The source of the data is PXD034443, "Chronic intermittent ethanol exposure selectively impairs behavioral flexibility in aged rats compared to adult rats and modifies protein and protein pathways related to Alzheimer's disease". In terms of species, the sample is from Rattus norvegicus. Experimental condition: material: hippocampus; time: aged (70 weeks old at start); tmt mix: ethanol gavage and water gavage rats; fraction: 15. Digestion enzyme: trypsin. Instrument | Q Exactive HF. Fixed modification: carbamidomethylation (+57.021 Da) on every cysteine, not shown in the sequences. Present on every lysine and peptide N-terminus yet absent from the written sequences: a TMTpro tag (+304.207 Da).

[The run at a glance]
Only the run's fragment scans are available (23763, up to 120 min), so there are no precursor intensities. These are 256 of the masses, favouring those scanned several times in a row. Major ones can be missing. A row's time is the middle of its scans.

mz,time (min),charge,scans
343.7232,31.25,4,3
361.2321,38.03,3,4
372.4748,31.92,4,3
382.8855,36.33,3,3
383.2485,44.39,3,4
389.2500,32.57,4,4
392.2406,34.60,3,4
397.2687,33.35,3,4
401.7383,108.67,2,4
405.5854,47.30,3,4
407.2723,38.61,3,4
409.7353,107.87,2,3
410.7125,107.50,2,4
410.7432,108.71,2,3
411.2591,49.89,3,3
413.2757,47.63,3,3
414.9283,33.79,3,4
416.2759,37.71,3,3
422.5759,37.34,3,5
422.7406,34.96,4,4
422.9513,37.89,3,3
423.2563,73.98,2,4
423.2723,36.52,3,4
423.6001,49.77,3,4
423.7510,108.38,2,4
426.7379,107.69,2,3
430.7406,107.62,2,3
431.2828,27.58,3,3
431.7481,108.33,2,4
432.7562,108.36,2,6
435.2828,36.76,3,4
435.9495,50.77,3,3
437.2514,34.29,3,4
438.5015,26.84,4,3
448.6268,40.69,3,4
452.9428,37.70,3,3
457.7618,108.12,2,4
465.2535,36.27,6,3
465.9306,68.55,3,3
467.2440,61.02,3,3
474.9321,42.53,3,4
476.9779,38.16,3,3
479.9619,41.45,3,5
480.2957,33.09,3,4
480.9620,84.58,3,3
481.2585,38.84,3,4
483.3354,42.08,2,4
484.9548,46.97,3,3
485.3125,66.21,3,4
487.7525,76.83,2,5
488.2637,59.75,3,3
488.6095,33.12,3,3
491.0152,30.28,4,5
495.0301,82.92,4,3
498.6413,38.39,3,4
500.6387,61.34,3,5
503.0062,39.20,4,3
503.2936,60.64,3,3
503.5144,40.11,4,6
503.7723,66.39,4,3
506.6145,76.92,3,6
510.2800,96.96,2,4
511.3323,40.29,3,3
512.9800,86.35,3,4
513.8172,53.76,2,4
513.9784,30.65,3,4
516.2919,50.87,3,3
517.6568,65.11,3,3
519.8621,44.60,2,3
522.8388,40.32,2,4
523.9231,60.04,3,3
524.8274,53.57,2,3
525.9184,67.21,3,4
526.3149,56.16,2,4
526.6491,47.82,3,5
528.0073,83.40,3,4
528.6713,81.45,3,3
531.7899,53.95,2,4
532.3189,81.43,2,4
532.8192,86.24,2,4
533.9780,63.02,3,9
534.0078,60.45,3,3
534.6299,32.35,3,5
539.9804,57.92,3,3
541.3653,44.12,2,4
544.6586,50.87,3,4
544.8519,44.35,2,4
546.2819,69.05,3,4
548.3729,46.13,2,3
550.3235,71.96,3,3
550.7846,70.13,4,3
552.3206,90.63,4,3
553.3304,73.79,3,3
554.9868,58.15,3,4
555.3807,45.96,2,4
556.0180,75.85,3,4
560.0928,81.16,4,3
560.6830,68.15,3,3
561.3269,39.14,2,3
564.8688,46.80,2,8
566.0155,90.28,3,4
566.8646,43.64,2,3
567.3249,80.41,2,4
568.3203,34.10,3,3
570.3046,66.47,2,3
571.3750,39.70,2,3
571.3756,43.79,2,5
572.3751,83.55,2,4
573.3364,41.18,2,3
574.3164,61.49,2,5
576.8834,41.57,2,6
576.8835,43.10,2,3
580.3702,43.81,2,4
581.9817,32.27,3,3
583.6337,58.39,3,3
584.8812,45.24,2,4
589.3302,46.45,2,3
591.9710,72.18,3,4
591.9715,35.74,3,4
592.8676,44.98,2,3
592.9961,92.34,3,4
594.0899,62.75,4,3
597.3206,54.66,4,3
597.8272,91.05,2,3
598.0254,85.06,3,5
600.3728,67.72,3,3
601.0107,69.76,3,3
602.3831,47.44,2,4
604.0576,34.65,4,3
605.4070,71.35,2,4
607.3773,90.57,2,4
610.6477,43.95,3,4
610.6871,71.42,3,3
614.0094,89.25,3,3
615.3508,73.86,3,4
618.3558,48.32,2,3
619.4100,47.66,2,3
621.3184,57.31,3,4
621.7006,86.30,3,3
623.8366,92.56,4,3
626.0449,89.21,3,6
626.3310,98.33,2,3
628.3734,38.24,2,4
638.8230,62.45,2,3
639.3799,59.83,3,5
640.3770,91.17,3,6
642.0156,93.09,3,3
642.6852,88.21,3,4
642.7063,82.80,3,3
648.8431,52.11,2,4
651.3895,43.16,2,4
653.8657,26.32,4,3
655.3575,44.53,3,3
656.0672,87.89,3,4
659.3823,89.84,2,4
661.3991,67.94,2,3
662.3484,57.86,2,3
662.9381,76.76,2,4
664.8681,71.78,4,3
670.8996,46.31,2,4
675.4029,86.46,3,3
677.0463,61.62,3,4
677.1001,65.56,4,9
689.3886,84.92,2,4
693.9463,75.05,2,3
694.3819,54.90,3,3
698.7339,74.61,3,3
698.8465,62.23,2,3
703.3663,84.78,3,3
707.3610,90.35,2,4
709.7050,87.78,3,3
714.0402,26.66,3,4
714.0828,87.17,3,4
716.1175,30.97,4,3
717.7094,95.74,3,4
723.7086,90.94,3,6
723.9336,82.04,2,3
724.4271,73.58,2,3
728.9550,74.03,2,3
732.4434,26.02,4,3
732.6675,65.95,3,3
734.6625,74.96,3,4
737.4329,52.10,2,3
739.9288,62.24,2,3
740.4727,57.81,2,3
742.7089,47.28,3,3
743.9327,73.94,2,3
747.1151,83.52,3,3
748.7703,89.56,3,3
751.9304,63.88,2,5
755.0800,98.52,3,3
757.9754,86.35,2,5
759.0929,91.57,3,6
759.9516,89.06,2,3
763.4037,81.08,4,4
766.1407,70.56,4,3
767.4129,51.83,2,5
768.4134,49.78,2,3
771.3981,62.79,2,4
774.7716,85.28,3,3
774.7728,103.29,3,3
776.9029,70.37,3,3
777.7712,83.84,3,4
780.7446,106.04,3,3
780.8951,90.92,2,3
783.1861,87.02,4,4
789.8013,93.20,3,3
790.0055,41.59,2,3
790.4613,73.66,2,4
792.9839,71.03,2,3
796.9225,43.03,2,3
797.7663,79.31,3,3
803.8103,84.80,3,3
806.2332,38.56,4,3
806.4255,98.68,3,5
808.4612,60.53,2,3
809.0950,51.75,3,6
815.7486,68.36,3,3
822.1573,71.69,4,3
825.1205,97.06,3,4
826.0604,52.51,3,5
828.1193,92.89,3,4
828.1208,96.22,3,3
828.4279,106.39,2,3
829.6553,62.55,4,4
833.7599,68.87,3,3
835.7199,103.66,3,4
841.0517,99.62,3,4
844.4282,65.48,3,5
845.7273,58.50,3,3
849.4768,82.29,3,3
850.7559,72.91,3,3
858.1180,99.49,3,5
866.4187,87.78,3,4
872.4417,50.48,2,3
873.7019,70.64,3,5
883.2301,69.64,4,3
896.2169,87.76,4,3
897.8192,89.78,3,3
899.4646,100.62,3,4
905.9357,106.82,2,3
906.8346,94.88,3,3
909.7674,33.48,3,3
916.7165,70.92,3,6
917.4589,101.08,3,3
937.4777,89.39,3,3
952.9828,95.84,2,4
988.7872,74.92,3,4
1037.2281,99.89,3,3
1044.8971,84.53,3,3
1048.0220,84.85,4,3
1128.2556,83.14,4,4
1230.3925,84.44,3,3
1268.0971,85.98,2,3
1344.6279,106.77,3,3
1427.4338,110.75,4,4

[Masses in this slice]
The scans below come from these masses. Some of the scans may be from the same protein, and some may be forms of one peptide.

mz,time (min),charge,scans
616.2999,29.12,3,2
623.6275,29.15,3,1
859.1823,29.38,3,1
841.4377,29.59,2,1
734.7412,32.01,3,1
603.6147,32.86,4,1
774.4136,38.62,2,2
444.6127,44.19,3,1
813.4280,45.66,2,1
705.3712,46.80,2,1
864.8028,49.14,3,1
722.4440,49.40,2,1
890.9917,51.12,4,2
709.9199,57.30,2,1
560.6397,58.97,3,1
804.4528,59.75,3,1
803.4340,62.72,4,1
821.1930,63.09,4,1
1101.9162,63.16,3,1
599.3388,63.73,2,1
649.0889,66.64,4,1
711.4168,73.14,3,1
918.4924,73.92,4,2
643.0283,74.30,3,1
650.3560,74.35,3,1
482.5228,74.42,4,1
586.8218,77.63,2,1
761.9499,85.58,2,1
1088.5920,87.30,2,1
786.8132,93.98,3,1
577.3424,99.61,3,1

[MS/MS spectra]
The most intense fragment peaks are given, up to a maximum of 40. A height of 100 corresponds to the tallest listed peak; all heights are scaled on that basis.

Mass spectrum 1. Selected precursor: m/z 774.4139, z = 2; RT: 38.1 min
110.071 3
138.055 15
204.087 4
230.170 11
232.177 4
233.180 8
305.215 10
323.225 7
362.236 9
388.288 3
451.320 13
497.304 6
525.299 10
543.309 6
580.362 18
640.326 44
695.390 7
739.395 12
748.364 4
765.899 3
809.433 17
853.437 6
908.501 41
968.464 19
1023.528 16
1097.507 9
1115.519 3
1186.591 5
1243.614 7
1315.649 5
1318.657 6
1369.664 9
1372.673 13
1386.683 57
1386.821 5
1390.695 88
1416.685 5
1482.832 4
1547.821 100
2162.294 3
Peptide matches:
1. GYN(+0.98)VNDEK (prob. 0.99)
Assignments: 451.320 y1, 580.362 y2, 695.390 y3, 809.433 y4, 908.501 y5, 1023.528 y6, 1186.591 y7, 362.236 b1, 525.299 b2, 640.326 b3, 739.395 b4, 853.437 b5, 968.464 b6, 1097.507 b7, 497.304 a2, 765.899 prec-NH3^2+, 1547.821 prec, 305.215 intact tag

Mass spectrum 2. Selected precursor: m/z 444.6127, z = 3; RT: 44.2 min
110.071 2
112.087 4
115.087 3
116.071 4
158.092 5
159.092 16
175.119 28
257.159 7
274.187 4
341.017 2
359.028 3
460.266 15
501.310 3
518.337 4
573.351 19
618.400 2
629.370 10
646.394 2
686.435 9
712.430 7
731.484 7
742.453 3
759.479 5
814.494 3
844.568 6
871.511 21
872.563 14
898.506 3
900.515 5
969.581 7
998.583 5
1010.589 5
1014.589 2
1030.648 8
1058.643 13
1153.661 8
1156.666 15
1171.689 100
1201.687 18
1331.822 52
Peptide matches:
1. RGQILWVR (prob. 0.99)
Assignments: 175.119 y1, 274.187 y2, 460.266 y3, 573.351 y4, 686.435 y5, 814.494 y6, 871.511 y7, 518.337 b2, 646.394 b3, 759.479 b4, 872.563 b5, 1058.643 b6, 158.092 y1-NH3, 257.159 y2-NH3, 501.310 b2-NH3, 629.370 b3-NH3, 742.453 b4-NH3, 618.400 a3, 731.484 a4, 844.568 a5, 1030.648 a6, 1331.822 prec, 112.087 immonium R-NH3, 159.092 immonium W

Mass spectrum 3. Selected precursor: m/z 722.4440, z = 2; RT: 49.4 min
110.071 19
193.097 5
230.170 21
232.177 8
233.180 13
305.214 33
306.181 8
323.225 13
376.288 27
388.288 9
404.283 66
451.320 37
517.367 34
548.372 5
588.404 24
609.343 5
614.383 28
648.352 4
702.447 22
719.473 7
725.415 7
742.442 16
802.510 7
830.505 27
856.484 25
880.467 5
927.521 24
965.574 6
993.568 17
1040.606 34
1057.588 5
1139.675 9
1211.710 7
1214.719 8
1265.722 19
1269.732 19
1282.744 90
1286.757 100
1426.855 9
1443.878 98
Peptide matches:
1. VLANQYK (prob. 0.99)
Assignments: 451.320 y1, 614.383 y2, 742.442 y3, 856.484 y4, 927.521 y5, 1040.606 y6, 404.283 b1, 517.367 b2, 588.404 b3, 702.447 b4, 830.505 b5, 993.568 b6, 725.415 y3-NH3, 376.288 a1, 802.510 a5, 965.574 a6, 1443.878 prec, 305.214 intact tag

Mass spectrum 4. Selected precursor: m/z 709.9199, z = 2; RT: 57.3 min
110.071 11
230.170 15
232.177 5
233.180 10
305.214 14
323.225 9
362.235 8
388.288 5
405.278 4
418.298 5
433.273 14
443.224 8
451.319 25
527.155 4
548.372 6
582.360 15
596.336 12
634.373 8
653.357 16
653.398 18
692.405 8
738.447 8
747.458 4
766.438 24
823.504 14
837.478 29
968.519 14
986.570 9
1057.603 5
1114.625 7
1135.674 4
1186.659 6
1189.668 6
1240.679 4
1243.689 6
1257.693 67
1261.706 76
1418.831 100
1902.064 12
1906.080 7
Peptide matches:
1. GAYGLAMK (prob. 0.99)
Assignments: 451.319 y1, 582.360 y2, 653.398 y3, 823.504 y5, 986.570 y6, 1057.603 y7, 362.235 b1, 433.273 b2, 596.336 b3, 653.357 b4, 766.438 b5, 837.478 b6, 968.519 b7, 405.278 a2, 738.447 a5, 1418.831 prec, 305.214 intact tag

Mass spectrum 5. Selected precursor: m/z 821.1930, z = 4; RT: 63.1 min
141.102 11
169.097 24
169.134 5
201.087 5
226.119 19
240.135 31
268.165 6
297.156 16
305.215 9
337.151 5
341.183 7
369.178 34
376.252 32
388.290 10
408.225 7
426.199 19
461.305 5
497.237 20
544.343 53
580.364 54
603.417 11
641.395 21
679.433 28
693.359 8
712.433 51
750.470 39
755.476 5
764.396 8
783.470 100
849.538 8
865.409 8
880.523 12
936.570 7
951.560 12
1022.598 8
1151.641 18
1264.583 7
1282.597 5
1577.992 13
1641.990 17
Peptide matches:
1. APAPAAPAAEPQAEAPVASSEQSVAVKE (prob. 0.99)
Assignments: 580.364 y2, 679.433 y3, 750.470 y4, 849.538 y5, 936.570 y6, 376.252 b1, 544.343 b3, 641.395 b4, 712.433 b5, 783.470 b6, 880.523 b7, 951.560 b8, 1022.598 b9, 1151.641 b10, 755.476 a6, 141.102 int(PA-CO), 169.097 int(PA), 201.087 int(AE), 226.119 int(PQ), 240.135 int(APA), 268.165 int(APV), 297.156 int(PQA), 369.178 int(PAAE), 408.225 int(PAPAA), 426.199 int(AEPQ), 497.237 int(PQAEA), 603.417 int(AVK), 305.215 intact tag

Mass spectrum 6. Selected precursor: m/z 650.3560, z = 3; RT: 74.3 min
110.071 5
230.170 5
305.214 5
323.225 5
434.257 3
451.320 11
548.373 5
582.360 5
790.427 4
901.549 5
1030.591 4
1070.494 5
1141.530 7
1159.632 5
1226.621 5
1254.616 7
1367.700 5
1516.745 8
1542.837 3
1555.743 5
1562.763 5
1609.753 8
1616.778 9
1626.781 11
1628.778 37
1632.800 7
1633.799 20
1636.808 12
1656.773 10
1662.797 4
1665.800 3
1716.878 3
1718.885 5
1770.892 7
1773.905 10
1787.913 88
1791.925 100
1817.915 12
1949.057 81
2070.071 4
Peptide matches:
1. ENLEEEAIIMK plus a sodium ion in place of a proton (+21.982 Da), site not determined (prob. 0.40)
Assignments: 451.320 y1, 582.360 y2, 1030.591 y6, 1159.632 y7, 434.257 b1, 790.427 b4, 1070.494 b6, 1141.530 b7, 1254.616 b8, 1367.700 b9, 1226.621 a8, 1949.057 prec, 305.214 intact tag

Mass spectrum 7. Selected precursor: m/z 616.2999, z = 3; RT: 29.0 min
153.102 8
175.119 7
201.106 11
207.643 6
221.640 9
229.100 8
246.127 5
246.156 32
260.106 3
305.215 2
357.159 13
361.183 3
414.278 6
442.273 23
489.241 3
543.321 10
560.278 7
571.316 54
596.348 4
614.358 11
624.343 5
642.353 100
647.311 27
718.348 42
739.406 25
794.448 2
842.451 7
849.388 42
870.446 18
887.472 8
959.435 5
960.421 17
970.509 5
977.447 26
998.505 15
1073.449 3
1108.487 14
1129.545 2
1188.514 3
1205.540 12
Peptide matches:
1. HEAPMQMASAQDAR (prob. 0.99)
Assignments: 175.119 y1, 246.156 y2, 361.183 y3, 489.241 y4, 560.278 y5, 647.311 y6, 718.348 y7, 849.388 y8, 977.447 y9, 1108.487 y10, 1205.540 y11, 442.273 b1, 221.640 b1^2+, 571.316 b2, 642.353 b3, 739.406 b4, 870.446 b5, 998.505 b6, 1129.545 b7, 959.435 y9-H2O, 960.421 y9-NH3, 1188.514 y11-NH3, 624.343 b3-H2O, 414.278 a1, 543.321 a2, 614.358 a3, 842.451 a5, 970.509 a6, 201.106 int(PM-CO), 229.100 int(PM), 260.106 int(MQ), 357.159 int(PMQ), 305.215 intact tag

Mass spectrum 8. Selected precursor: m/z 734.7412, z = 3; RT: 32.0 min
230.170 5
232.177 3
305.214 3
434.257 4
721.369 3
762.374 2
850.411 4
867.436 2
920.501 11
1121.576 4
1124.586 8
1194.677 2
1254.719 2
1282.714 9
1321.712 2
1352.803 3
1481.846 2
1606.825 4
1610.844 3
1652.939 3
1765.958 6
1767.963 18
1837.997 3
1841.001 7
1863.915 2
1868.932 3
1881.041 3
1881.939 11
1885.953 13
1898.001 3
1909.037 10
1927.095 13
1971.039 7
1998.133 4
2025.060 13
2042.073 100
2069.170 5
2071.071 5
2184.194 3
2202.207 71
Peptide matches:
1. ESAEEKPKDAAD (prob. 0.99)
Assignments: 920.501 y6, 1352.803 y7, 1481.846 y8, 434.257 b1, 721.369 b4, 850.411 b5, 1282.714 b6, 1927.095 b9, 1998.133 b10, 2069.170 b11, 1254.719 a6, 2202.207 prec, 305.214 intact tag

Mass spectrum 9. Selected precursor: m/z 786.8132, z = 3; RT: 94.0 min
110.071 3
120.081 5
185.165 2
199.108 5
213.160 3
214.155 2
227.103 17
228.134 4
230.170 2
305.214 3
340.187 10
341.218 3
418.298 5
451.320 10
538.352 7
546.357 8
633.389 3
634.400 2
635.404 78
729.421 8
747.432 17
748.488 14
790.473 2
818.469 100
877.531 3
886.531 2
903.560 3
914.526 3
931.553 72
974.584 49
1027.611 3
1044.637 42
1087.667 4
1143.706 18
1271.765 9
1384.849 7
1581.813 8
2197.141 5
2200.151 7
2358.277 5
Peptide matches:
1. LQSNALLVQLPELPSK (prob. 0.99)
Assignments: 451.320 y1, 538.352 y2, 635.404 y3, 748.488 y4, 877.531 y5, 974.584 y6, 1087.667 y7, 418.298 b1, 546.357 b2, 633.389 b3, 747.432 b4, 818.469 b5, 931.553 b6, 1044.637 b7, 1143.706 b8, 1271.765 b9, 1384.849 b10, 729.421 b4-H2O, 914.526 b6-NH3, 1027.611 b7-NH3, 790.473 a5, 903.560 a6, 185.165 int(LV-CO), 199.108 int(PE-CO), 213.160 int(LV), 227.103 int(PE), 228.134 int(VQ), 340.187 int(LPE), 341.218 int(LVQ), 305.214 intact tag

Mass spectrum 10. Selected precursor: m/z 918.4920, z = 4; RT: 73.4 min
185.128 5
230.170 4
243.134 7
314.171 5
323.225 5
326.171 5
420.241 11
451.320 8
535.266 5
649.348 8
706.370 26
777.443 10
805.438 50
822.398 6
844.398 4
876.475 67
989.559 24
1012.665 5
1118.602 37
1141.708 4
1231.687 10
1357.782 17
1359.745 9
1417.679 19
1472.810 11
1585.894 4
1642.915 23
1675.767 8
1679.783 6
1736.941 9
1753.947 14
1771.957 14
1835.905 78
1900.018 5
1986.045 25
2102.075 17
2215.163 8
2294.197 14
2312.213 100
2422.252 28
Peptide matches:
1. TQDGVALEIQPLN(+0.98)SQEGLDSEEKEK (prob. 0.90)
Assignments: 451.320 y1, 1012.665 y3, 1141.708 y4, 1357.782 y6, 1472.810 y7, 1585.894 y8, 1642.915 y9, 2102.075 y13, 2215.163 y14, 2312.213 y15, 649.348 b3, 706.370 b4, 805.438 b5, 876.475 b6, 989.559 b7, 1118.602 b8, 1231.687 b9, 1359.745 b10, 2294.197 y15-H2O, 2422.252 y16-H2O, 777.443 a5, 185.128 int(AL), 243.134 int(LE), 314.171 int(ALE), 326.171 int(PLN(+0.98))

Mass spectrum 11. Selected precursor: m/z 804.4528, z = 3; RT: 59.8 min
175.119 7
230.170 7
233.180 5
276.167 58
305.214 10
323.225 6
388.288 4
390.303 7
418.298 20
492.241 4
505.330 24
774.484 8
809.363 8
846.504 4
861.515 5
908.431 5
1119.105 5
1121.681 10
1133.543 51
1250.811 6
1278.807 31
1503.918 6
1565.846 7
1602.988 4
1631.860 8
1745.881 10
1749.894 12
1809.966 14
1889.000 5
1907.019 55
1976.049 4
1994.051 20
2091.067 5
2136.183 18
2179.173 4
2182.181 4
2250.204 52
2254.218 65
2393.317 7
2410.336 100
Peptide matches:
1. LSPPFKPQVTSETDTR (prob. 0.99)
Assignments: 175.119 y1, 276.167 y2, 492.241 y4, 809.363 y7, 908.431 y8, 1133.543 y10, 1565.846 y11, 1809.966 y13, 1907.019 y14, 1994.051 y15, 418.298 b1, 505.330 b2, 846.504 b5, 1278.807 b6, 1503.918 b8, 1602.988 b9, 2136.183 b14, 1889.000 y14-H2O, 1976.049 y15-H2O, 390.303 a1, 1250.811 a6, 774.484 int(PPFK), 305.214 intact tag

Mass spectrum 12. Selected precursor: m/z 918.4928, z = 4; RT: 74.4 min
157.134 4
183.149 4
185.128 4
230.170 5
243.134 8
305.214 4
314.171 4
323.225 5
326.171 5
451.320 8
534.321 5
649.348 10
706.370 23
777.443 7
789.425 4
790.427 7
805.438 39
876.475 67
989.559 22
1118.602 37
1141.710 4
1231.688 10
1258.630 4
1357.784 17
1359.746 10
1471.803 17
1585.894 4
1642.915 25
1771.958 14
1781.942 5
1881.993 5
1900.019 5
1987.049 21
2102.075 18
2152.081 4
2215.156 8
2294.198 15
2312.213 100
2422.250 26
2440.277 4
The same precursor as scan 10. The peaks in common include that scan's y1, y4, y6, y8, y9, y13, y14 and y15.
Peptide matches:
1. TQDGVALEIQPLN(+0.98)SQEGLDSEEKEK (prob. 0.95)
Assignments: 451.320 y1, 1141.710 y4, 1357.784 y6, 1585.894 y8, 1642.915 y9, 1987.049 y12, 2102.075 y13, 2215.156 y14, 2312.213 y15, 2440.277 y16, 534.321 b2, 649.348 b3, 706.370 b4, 805.438 b5, 876.475 b6, 989.559 b7, 1118.602 b8, 1231.688 b9, 1359.746 b10, 2294.198 y15-H2O, 2422.250 y16-H2O, 1881.993 b15-H2O, 777.443 a5, 157.134 int(AL-CO), 185.128 int(AL), 243.134 int(LE), 314.171 int(ALE), 326.171 int(PLN(+0.98)), 305.214 intact tag

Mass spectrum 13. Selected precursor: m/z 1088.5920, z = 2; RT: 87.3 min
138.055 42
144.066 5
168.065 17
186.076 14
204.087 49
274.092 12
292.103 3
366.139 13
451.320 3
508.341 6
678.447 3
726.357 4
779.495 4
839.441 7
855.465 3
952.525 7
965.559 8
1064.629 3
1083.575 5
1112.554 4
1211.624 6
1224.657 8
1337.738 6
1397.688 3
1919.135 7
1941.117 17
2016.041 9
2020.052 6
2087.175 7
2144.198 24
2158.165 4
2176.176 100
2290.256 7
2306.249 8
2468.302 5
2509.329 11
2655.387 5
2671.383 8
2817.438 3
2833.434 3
Peptide matches:
1. CFNILCVGETGLGK (prob. 0.50)
2. CFNILCVGETGIGK (prob. 0.50)
Assignments for the leading candidate: 451.320 y1, 508.341 y2, 678.447 y4, 779.495 y5, 965.559 y7, 1064.629 y8, 1224.657 y9, 1337.738 y10, 726.357 b3, 839.441 b4, 952.525 b5, 1112.554 b6, 1211.624 b7, 1397.688 b9, 2176.176 prec

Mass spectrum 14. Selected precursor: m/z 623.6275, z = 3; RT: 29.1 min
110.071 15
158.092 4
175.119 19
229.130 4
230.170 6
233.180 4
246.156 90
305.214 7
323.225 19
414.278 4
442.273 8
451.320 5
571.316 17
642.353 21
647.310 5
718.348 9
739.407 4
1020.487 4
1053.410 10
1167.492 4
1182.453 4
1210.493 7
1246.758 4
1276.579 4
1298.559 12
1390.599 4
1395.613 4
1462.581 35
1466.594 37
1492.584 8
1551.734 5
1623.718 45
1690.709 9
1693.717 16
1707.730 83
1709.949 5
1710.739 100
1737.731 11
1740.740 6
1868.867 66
Peptide matches: unidentified

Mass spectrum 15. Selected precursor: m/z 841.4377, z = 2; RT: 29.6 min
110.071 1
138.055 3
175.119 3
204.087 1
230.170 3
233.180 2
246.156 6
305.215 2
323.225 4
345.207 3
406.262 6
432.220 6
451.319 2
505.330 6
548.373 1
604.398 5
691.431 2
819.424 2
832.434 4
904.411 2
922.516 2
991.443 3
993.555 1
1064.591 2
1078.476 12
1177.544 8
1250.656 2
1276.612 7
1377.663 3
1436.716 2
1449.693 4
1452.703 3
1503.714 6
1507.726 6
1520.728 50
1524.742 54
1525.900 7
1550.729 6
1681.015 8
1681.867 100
Peptide matches:
1. TVVSSGSAAGEGEAR (prob. 0.99)
Assignments: 175.119 y1, 246.156 y2, 432.220 y4, 904.411 y10, 991.443 y11, 1078.476 y12, 1177.544 y13, 1276.612 y14, 406.262 b1, 505.330 b2, 604.398 b3, 691.431 b4, 922.516 b7, 993.555 b8, 1064.591 b9, 1250.656 b11, 1436.716 b13, 832.434 prec-H2O^2+, 1681.867 prec, 305.215 intact tag

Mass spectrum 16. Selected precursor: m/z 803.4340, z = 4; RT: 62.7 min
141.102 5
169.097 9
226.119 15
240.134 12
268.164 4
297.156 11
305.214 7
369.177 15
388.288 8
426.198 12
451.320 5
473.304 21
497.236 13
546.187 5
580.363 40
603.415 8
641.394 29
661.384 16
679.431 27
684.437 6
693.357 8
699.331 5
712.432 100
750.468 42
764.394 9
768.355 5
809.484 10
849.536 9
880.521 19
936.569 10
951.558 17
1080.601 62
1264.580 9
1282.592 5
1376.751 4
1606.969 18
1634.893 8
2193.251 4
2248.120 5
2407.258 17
Against scan 5, this peptide measures about 71.04 Da lighter. The peaks in common include scan 5's y2, y3, y4, y5 and y6. Moved by the same mass: scan 5's b3 to 473.304 (b2 here), b5 to 641.394 (b4 here), b6 to 712.432 (b5 here), b7 to 809.484 (b6 here), b8 to 880.521 (b7 here).
Peptide matches:
1. PAPAAPAAEPQAEAPVASSEQSVAVKE (prob. 0.99)
Assignments: 580.363 y2, 679.431 y3, 750.468 y4, 849.536 y5, 936.569 y6, 1634.893 y13, 473.304 b2, 641.394 b4, 712.432 b5, 809.484 b6, 880.521 b7, 951.558 b8, 1080.601 b9, 1376.751 b12, 684.437 a5, 141.102 int(AP-CO), 169.097 int(AP), 226.119 int(PQ), 240.134 int(APA), 268.164 int(APV), 297.156 int(PQA), 369.177 int(PAAE), 426.198 int(AEPQ), 497.236 int(PQAEA), 603.415 int(AVK), 305.214 intact tag

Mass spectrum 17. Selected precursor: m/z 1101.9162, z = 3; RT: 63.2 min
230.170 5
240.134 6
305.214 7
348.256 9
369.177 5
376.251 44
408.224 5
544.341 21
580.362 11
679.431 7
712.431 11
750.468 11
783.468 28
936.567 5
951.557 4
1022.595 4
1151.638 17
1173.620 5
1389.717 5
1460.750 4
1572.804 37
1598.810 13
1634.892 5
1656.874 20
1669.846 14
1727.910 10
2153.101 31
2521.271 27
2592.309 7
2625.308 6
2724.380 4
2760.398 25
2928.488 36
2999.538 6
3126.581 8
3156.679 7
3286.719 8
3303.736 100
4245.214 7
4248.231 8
Against scan 5, the neutral mass is about 21.98 Da heavier. Shared peaks include that scan's b6, b8, b9, b10, y2, y3, y4 and y6.
Peptide matches:
1. APAPAAPAAEPQAEAPVASSEQSVAVKE and a sodium ion in place of a proton (+21.982 Da), position not fixed by the fragments (prob. 0.90)
Assignments: 580.362 y2, 679.431 y3, 750.468 y4, 936.567 y6, 1634.892 y13, 2153.101 y18, 2521.271 y22, 2592.309 y23, 2760.398 y25, 2928.488 y27, 376.251 b1, 544.341 b3, 712.431 b5, 783.468 b6, 951.557 b8, 1022.595 b9, 1151.638 b10, 1598.810 b14, 1669.846 b15, 2625.308 b25, 2724.380 b26, 3156.679 b27, 348.256 a1, 3303.736 prec, 240.134 int(APA), 369.177 int(PAAE), 408.224 int(PAPAA), 305.214 intact tag

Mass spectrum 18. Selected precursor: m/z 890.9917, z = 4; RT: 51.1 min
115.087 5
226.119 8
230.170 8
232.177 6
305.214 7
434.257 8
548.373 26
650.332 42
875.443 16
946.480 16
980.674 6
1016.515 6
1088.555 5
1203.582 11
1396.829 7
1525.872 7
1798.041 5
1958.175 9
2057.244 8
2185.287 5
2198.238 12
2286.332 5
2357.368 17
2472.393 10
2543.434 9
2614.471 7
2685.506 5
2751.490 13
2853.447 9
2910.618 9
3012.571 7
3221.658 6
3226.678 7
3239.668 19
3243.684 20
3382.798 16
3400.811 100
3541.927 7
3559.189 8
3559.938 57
Peptide matches:
1. ESEPQAAADATEVKESAEEKPK (prob. 0.99)
Assignments: 548.373 y2, 980.674 y3, 1396.829 y7, 1525.872 y8, 1958.175 y9, 2057.244 y10, 434.257 b1, 650.332 b3, 875.443 b5, 946.480 b6, 1088.555 b8, 1203.582 b9, 305.214 intact tag

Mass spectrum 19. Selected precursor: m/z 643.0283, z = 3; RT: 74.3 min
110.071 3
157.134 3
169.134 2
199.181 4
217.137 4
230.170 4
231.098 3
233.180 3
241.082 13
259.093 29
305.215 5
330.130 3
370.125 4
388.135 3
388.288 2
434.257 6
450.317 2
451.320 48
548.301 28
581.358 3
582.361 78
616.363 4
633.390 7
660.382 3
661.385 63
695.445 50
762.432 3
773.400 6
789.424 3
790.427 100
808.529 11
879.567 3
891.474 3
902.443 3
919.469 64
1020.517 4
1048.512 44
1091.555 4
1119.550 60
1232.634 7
Peptide matches:
1. ENLEEEAIIMK (prob. 0.99)
Assignments: 451.320 y1, 582.361 y2, 695.445 y3, 808.529 y4, 879.567 y5, 434.257 b1, 548.301 b2, 661.385 b3, 790.427 b4, 919.469 b5, 1048.512 b6, 1119.550 b7, 1232.634 b8, 773.400 b4-NH3, 902.443 b5-NH3, 633.390 a3, 762.432 a4, 891.474 a5, 1020.517 a6, 1091.555 a7, 231.098 int(EE-CO), 241.082 int(EE-H2O), 259.093 int(EE), 330.130 int(EEA), 370.125 int(EEE-H2O), 388.135 int(EEE), 305.215 intact tag

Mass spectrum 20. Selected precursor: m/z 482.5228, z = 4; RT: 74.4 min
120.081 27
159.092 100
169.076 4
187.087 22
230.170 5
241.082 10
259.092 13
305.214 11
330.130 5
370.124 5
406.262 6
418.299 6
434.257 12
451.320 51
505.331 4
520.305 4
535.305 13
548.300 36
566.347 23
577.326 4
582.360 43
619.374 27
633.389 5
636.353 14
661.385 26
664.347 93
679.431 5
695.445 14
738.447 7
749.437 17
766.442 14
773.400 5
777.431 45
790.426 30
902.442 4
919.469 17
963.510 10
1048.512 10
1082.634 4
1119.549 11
The same neutral mass as scan 19, at another charge and at about the same time. Recurring here: scan 19's b3, b4, b5, b6, b7, y1, y2 and y3.
Peptide matches:
1. ENLEEEAIIMK (prob. 0.99)
Assignments: 451.320 y1, 582.360 y2, 695.445 y3, 434.257 b1, 548.300 b2, 661.385 b3, 790.426 b4, 919.469 b5, 1048.512 b6, 1119.549 b7, 773.400 b4-NH3, 902.442 b5-NH3, 406.262 a1, 520.305 a2, 633.389 a3, 330.130 int(EEA), 305.214 intact tag

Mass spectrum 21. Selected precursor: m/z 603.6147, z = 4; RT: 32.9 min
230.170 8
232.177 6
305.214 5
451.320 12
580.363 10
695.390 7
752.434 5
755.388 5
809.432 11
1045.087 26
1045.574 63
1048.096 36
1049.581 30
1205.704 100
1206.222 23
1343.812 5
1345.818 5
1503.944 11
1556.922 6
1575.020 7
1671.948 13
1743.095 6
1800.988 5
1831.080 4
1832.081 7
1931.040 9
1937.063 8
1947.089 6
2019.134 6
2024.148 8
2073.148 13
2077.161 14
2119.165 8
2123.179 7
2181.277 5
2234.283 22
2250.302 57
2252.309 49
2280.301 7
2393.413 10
Compared with scan 1, this peptide measures about 863.62 Da heavier. The peaks in common include scan 1's y1, y2, y3 and y4. Moved by the same mass: that scan's b3 to 1503.944 (b5 here), b6 to 1832.081 (b8 here).
Peptide matches:
1. KKGYNVNDEK (prob. 0.90)
Assignments: 451.320 y1, 580.363 y2, 695.390 y3, 809.432 y4, 1503.944 b5, 1832.081 b8, 1206.222 prec^2+, 305.214 intact tag

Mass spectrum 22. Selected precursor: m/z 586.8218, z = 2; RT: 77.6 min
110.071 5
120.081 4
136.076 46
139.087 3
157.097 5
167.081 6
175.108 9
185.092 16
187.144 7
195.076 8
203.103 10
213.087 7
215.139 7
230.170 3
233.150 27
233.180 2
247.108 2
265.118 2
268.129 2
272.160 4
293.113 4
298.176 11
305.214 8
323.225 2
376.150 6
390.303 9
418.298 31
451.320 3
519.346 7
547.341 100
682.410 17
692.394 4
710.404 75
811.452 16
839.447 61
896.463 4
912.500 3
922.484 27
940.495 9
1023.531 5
Peptide matches:
1. LEYETTL (prob. 0.98)
Assignments: 233.150 y2, 418.298 b1, 547.341 b2, 710.404 b3, 839.447 b4, 940.495 b5, 215.139 y2-H2O, 692.394 b3-H2O, 922.484 b5-H2O, 1023.531 b6-H2O, 390.303 a1, 519.346 a2, 682.410 a3, 811.452 a4, 912.500 a5, 175.108 int(TT-CO), 185.092 int(TT-H2O), 203.103 int(TT), 265.118 int(EY-CO), 293.113 int(EY), 136.076 immonium Y, 305.214 intact tag

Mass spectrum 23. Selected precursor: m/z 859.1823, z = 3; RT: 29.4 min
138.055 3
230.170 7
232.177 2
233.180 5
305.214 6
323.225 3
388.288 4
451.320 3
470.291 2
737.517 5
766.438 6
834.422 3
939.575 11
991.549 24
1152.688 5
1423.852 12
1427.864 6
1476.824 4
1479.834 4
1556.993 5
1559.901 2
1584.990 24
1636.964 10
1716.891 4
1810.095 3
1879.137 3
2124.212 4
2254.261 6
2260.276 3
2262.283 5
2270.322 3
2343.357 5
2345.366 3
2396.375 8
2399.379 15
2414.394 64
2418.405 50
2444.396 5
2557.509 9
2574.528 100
Peptide matches:
1. KSDGGVKPQSNNK (prob. 0.99)
Assignments: 451.320 y1, 766.438 y4, 991.549 y6, 1423.852 y7, 1636.964 y10, 737.517 b1, 939.575 b3, 470.291 b3^2+, 1152.688 b6, 1584.990 b7, 1810.095 b9, 1879.137 b10-H2O, 1556.993 a7, 305.214 intact tag

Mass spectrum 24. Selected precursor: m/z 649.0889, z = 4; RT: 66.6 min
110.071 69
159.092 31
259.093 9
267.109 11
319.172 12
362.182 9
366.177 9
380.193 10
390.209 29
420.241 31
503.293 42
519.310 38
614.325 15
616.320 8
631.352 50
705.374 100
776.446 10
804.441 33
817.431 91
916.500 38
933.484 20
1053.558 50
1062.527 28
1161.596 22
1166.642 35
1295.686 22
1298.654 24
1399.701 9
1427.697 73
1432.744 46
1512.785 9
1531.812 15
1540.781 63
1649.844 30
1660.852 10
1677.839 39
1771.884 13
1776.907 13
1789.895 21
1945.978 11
Peptide matches:
1. DVEGVEEVHELHVWQLAGSR (prob. 0.99)
Assignments: 319.172 y3, 390.209 y4, 503.293 y5, 631.352 y6, 817.431 y7, 916.500 y8, 1053.558 y9, 1166.642 y10, 1295.686 y11, 1432.744 y12, 1531.812 y13, 1660.852 y14, 1789.895 y15, 1945.978 y17, 420.241 b1, 519.310 b2, 705.374 b4, 804.441 b5, 933.484 b6, 1062.527 b7, 1161.596 b8, 1298.654 b9, 1427.697 b10, 1540.781 b11, 1677.839 b12, 1776.907 b13, 614.325 y6-NH3, 1771.884 y15-H2O, 776.446 a5, 1399.701 a10, 1512.785 a11, 1649.844 a12, 259.093 int(EE), 267.109 int(HE), 362.182 int(HEL-H2O), 366.177 int(EVH), 380.193 int(HEL), 110.071 immonium H, 159.092 immonium W

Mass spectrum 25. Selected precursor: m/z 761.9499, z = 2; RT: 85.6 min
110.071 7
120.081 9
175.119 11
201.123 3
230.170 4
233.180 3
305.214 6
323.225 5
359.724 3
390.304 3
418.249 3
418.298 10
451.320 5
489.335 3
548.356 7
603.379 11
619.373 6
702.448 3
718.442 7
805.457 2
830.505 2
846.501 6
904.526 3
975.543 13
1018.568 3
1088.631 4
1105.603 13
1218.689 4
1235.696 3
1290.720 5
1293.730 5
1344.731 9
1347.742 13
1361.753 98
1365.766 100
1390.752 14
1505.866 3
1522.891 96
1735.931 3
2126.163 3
Peptide matches:
1. LSNVQELFLR (prob. 0.99)
Assignments: 175.119 y1, 548.356 y4, 805.457 y6, 904.526 y7, 1018.568 y8, 1105.603 y9, 418.298 b1, 619.373 b3, 718.442 b4, 846.501 b5, 975.543 b6, 1088.631 b7, 1235.696 b8, 418.249 y3-NH3, 390.304 a1, 1522.891 prec, 120.081 immonium F, 305.214 intact tag

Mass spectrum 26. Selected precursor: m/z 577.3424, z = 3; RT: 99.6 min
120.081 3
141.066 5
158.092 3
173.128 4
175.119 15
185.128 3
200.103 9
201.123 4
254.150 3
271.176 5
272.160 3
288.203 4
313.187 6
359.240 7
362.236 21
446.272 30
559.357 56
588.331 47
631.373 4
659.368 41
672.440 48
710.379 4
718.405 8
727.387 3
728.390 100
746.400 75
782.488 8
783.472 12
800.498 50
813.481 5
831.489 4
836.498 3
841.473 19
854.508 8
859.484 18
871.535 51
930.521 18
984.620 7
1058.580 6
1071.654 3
Peptide matches:
1. GPEASLAQLISALR (prob. 0.99)
Assignments: 175.119 y1, 288.203 y2, 359.240 y3, 446.272 y4, 559.357 y5, 672.440 y6, 800.498 y7, 871.535 y8, 984.620 y9, 1071.654 y10, 362.236 b1, 588.331 b3, 659.368 b4, 746.400 b5, 859.484 b6, 930.521 b7, 1058.580 b8, 158.092 y1-NH3, 271.176 y2-NH3, 782.488 y7-H2O, 783.472 y7-NH3, 854.508 y8-NH3, 728.390 b5-H2O, 841.473 b6-H2O, 631.373 a4, 718.405 a5, 831.489 a6, 173.128 int(SL-CO), 185.128 int(LA), 200.103 int(AQ), 201.123 int(SL), 254.150 int(ASL-H2O), 272.160 int(ASL), 313.187 int(LAQ)

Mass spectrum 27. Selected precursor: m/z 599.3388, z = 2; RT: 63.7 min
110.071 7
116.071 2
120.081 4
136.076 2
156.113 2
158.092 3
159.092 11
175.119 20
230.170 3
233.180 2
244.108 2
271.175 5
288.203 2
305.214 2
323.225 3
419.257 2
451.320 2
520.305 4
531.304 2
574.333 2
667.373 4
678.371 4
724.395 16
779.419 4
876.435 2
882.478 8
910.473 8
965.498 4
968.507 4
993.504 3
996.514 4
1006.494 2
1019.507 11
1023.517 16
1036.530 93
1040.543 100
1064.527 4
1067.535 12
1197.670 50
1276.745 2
Peptide matches:
1. NTFGWIR (prob. 0.99)
Assignments: 175.119 y1, 288.203 y2, 531.304 y4, 678.371 y5, 779.419 y6, 419.257 b1, 520.305 b2, 667.373 b3, 724.395 b4, 910.473 b5, 158.092 y1-NH3, 271.175 y2-NH3, 882.478 a5, 1197.670 prec, 120.081 immonium F, 159.092 immonium W, 305.214 intact tag

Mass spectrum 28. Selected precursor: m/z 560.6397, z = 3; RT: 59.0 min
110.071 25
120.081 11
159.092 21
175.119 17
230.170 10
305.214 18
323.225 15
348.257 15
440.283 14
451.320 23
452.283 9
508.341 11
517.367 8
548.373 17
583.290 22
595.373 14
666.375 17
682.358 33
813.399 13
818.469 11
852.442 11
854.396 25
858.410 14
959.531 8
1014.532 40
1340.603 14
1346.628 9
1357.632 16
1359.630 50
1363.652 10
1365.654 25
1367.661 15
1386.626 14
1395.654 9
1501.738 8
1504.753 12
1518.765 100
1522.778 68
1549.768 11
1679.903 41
Peptide matches:
1. MM(+15.99)VMVTASGK with an M+1 precursor (prob. 0.40)
2. M(+15.99)MVMVTASGK with an M+1 precursor (prob. 0.25)
Assignments for the leading candidate: 451.320 y1, 508.341 y2, 595.373 y3, 583.290 b2, 682.358 b3, 813.399 b4, 305.214 intact tag

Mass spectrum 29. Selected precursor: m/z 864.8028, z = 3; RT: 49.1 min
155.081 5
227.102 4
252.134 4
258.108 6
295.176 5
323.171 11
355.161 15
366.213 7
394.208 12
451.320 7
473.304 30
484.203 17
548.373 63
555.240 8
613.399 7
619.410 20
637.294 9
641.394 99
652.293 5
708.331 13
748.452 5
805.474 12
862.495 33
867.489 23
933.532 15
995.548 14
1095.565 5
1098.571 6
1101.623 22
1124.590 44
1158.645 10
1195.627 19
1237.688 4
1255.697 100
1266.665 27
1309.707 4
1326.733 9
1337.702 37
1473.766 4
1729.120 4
Peptide matches:
1. PAPAPEQEAAAPGPAAGGEAPK (prob. 0.99)
Assignments: 451.320 y1, 548.373 y2, 619.410 y3, 748.452 y4, 805.474 y5, 862.495 y6, 933.532 y7, 1101.623 y9, 1158.645 y10, 1255.697 y11, 1326.733 y12, 473.304 b2, 641.394 b4, 867.489 b6, 995.548 b7, 1124.590 b8, 1195.627 b9, 1266.665 b10, 1337.702 b11, 366.213 y4-NH3^2+, 1237.688 y11-H2O, 1309.707 y12-NH3, 1473.766 b13-H2O, 613.399 a4, 155.081 int(PG), 227.102 int(PE), 252.134 int(PGP), 258.108 int(EQ), 323.171 int(APGP), 355.161 int(PEQ), 394.208 int(PGPAA), 484.203 int(PEQE), 555.240 int(PEQEA), 652.293 int(PAPEQE)

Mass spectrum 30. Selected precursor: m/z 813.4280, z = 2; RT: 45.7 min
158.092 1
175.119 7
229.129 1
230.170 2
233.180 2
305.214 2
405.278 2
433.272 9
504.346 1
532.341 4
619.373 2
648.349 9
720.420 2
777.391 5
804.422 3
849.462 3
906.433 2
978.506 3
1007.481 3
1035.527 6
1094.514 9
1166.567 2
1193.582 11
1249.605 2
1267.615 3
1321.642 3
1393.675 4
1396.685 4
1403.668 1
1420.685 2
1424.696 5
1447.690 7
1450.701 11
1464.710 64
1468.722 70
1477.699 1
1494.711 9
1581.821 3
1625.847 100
Peptide matches:
1. QVSTEEGMTLAR (prob. 0.99)
Assignments: 175.119 y1, 648.349 y6, 777.391 y7, 906.433 y8, 1007.481 y9, 1094.514 y10, 1193.582 y11, 433.272 b1, 532.341 b2, 619.373 b3, 720.420 b4, 849.462 b5, 978.506 b6, 1035.527 b7, 1166.567 b8, 1267.615 b9, 158.092 y1-NH3, 229.129 y2-NH3, 1249.605 b9-H2O, 405.278 a1, 504.346 a2, 804.422 prec-H2O^2+, 1625.847 prec, 305.214 intact tag

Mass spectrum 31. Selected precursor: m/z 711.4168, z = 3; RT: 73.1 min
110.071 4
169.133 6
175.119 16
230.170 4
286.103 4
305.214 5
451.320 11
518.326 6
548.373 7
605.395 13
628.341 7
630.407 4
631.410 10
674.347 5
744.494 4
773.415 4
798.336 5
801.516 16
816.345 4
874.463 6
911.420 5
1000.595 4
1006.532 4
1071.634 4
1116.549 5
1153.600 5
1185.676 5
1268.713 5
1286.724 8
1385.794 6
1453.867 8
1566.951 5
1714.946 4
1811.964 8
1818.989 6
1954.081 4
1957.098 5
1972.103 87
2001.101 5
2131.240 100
Peptide matches:
1. LKEFGVNGLIYDR (prob. 0.90)
Assignments: 175.119 y1, 1006.532 y9, 1153.600 y10, 1714.946 y12, 1453.867 b8, 1566.951 b9, 305.214 intact tag
Apparently also in the isolation window: GVGIISEGNETVEDIAAR, charge 3, m/z 712.05; its peaks: 518.326 b3, 631.410 b4, 674.347 y6, 744.494 b5, 773.415 y7, 874.463 y8

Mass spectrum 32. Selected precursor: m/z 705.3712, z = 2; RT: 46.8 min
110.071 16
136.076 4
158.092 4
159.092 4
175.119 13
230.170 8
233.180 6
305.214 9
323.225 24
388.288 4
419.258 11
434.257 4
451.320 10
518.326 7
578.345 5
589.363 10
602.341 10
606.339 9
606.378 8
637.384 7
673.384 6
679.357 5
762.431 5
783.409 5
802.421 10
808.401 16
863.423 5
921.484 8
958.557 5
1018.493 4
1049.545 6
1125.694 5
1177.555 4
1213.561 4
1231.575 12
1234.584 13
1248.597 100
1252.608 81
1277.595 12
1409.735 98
Peptide matches:
1. SSEAELQWR (prob. 0.90)
Assignments: 175.119 y1, 602.341 y4, 802.421 y6, 1018.493 y8, 679.357 b4, 808.401 b5, 921.484 b6, 1049.545 b7, 158.092 y1-NH3, 1409.735 prec, 159.092 immonium W, 305.214 intact tag

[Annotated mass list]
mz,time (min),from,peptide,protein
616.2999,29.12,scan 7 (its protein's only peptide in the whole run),HEAPMQMASAQDAR,Rab3c (rests on one peptide)
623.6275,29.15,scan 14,unknown,-
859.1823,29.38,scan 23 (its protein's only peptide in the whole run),KSDGGVKPQSNNK,Camk2g (rests on one peptide)
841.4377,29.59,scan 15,TVVSSGSAAGEGEAR,Xkr4
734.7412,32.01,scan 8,ESAEEKPKDAAD,Basp1
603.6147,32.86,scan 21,KKGYNVNDEK,Basp1
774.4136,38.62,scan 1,GYN(+0.98)VNDEK,Basp1
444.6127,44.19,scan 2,RGQILWVR,Atp2b4
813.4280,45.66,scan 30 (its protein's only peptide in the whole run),QVSTEEGMTLAR,Rit2 (rests on one peptide)
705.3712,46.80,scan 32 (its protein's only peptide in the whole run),SSEAELQWR,Necab3 (rests on one peptide)
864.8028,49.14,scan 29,PAPAPEQEAAAPGPAAGGEAPK,Basp1
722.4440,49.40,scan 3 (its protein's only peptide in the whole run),VLANQYK,Adss2 (rests on one peptide)
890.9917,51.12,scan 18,ESEPQAAADATEVKESAEEKPK,Basp1
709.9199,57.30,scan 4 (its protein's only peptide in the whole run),GAYGLAMK,Tns1 (rests on one peptide)
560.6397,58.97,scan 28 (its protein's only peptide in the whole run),MM(+15.99)VMVTASGK with an M+1 precursor (only a guess),"Emc1, if the peptide is right (rests on one peptide)"
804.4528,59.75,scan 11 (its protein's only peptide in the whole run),LSPPFKPQVTSETDTR,Akt1 (rests on one peptide)
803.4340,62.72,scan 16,PAPAAPAAEPQAEAPVASSEQSVAVKE,Basp1
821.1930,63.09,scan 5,APAPAAPAAEPQAEAPVASSEQSVAVKE,Basp1
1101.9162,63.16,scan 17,APAPAAPAAEPQAEAPVASSEQSVAVKE with a sodium ion in place of a proton (+21.982 Da); the site is not settled,Basp1
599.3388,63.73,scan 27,NTFGWIR,Slc30a1
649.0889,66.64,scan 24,DVEGVEEVHELHVWQLAGSR,Slc30a1
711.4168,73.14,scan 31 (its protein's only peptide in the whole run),LKEFGVNGLIYDR,Gpcpd1 (rests on one peptide)
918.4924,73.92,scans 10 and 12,TQDGVALEIQPLN(+0.98)SQEGLDSEEKEK,Atp2b4
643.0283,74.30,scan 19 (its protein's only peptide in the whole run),ENLEEEAIIMK,Yjefn3 (rests on one peptide)
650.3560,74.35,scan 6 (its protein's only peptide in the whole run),ENLEEEAIIMK + a sodium ion in place of a proton (+21.982 Da) (site open) (only a guess),"Yjefn3, if the peptide is right (rests on one peptide)"
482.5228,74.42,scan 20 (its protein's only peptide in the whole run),ENLEEEAIIMK,Yjefn3 (rests on one peptide)
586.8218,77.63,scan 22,LEYETTL,Xkr4
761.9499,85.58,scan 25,LSNVQELFLR,Slitrk1
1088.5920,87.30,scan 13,CFNILCVGETGLGK (I or L uncertain),Septin11 (or a close relative)
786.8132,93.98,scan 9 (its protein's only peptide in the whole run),LQSNALLVQLPELPSK,Snx10 (rests on one peptide)
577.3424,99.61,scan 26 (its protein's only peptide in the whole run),GPEASLAQLISALR,Tnfrsf21 (rests on one peptide)

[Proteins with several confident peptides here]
- Scans 1, 5, 8, 16, 17, 18, 21 and 29: 7 peptides of Brain acid soluble protein 1 (Basp1, Q05175). These scans cover residues 9-18, 39-64, 101-122 and 193-220 of its 220 residues.
- Scans 2, 10 and 12: 2 peptides of Plasma membrane calcium-transporting ATPase 4 (Atp2b4, Q64542). These scans cover residues 315-339 and 1088-1095 of its 1203 residues.
- Scans 15 and 22: 2 peptides of XK-related protein 4 (Xkr4, Q5GH59). These scans cover residues 191-205 and 641-647 of its 647 residues.
- Scans 24 and 27: 2 peptides of Proton-coupled zinc antiporter SLC30A1 (Slc30a1, Q62720). These scans cover residues 70-76 and 361-380 of its 507 residues.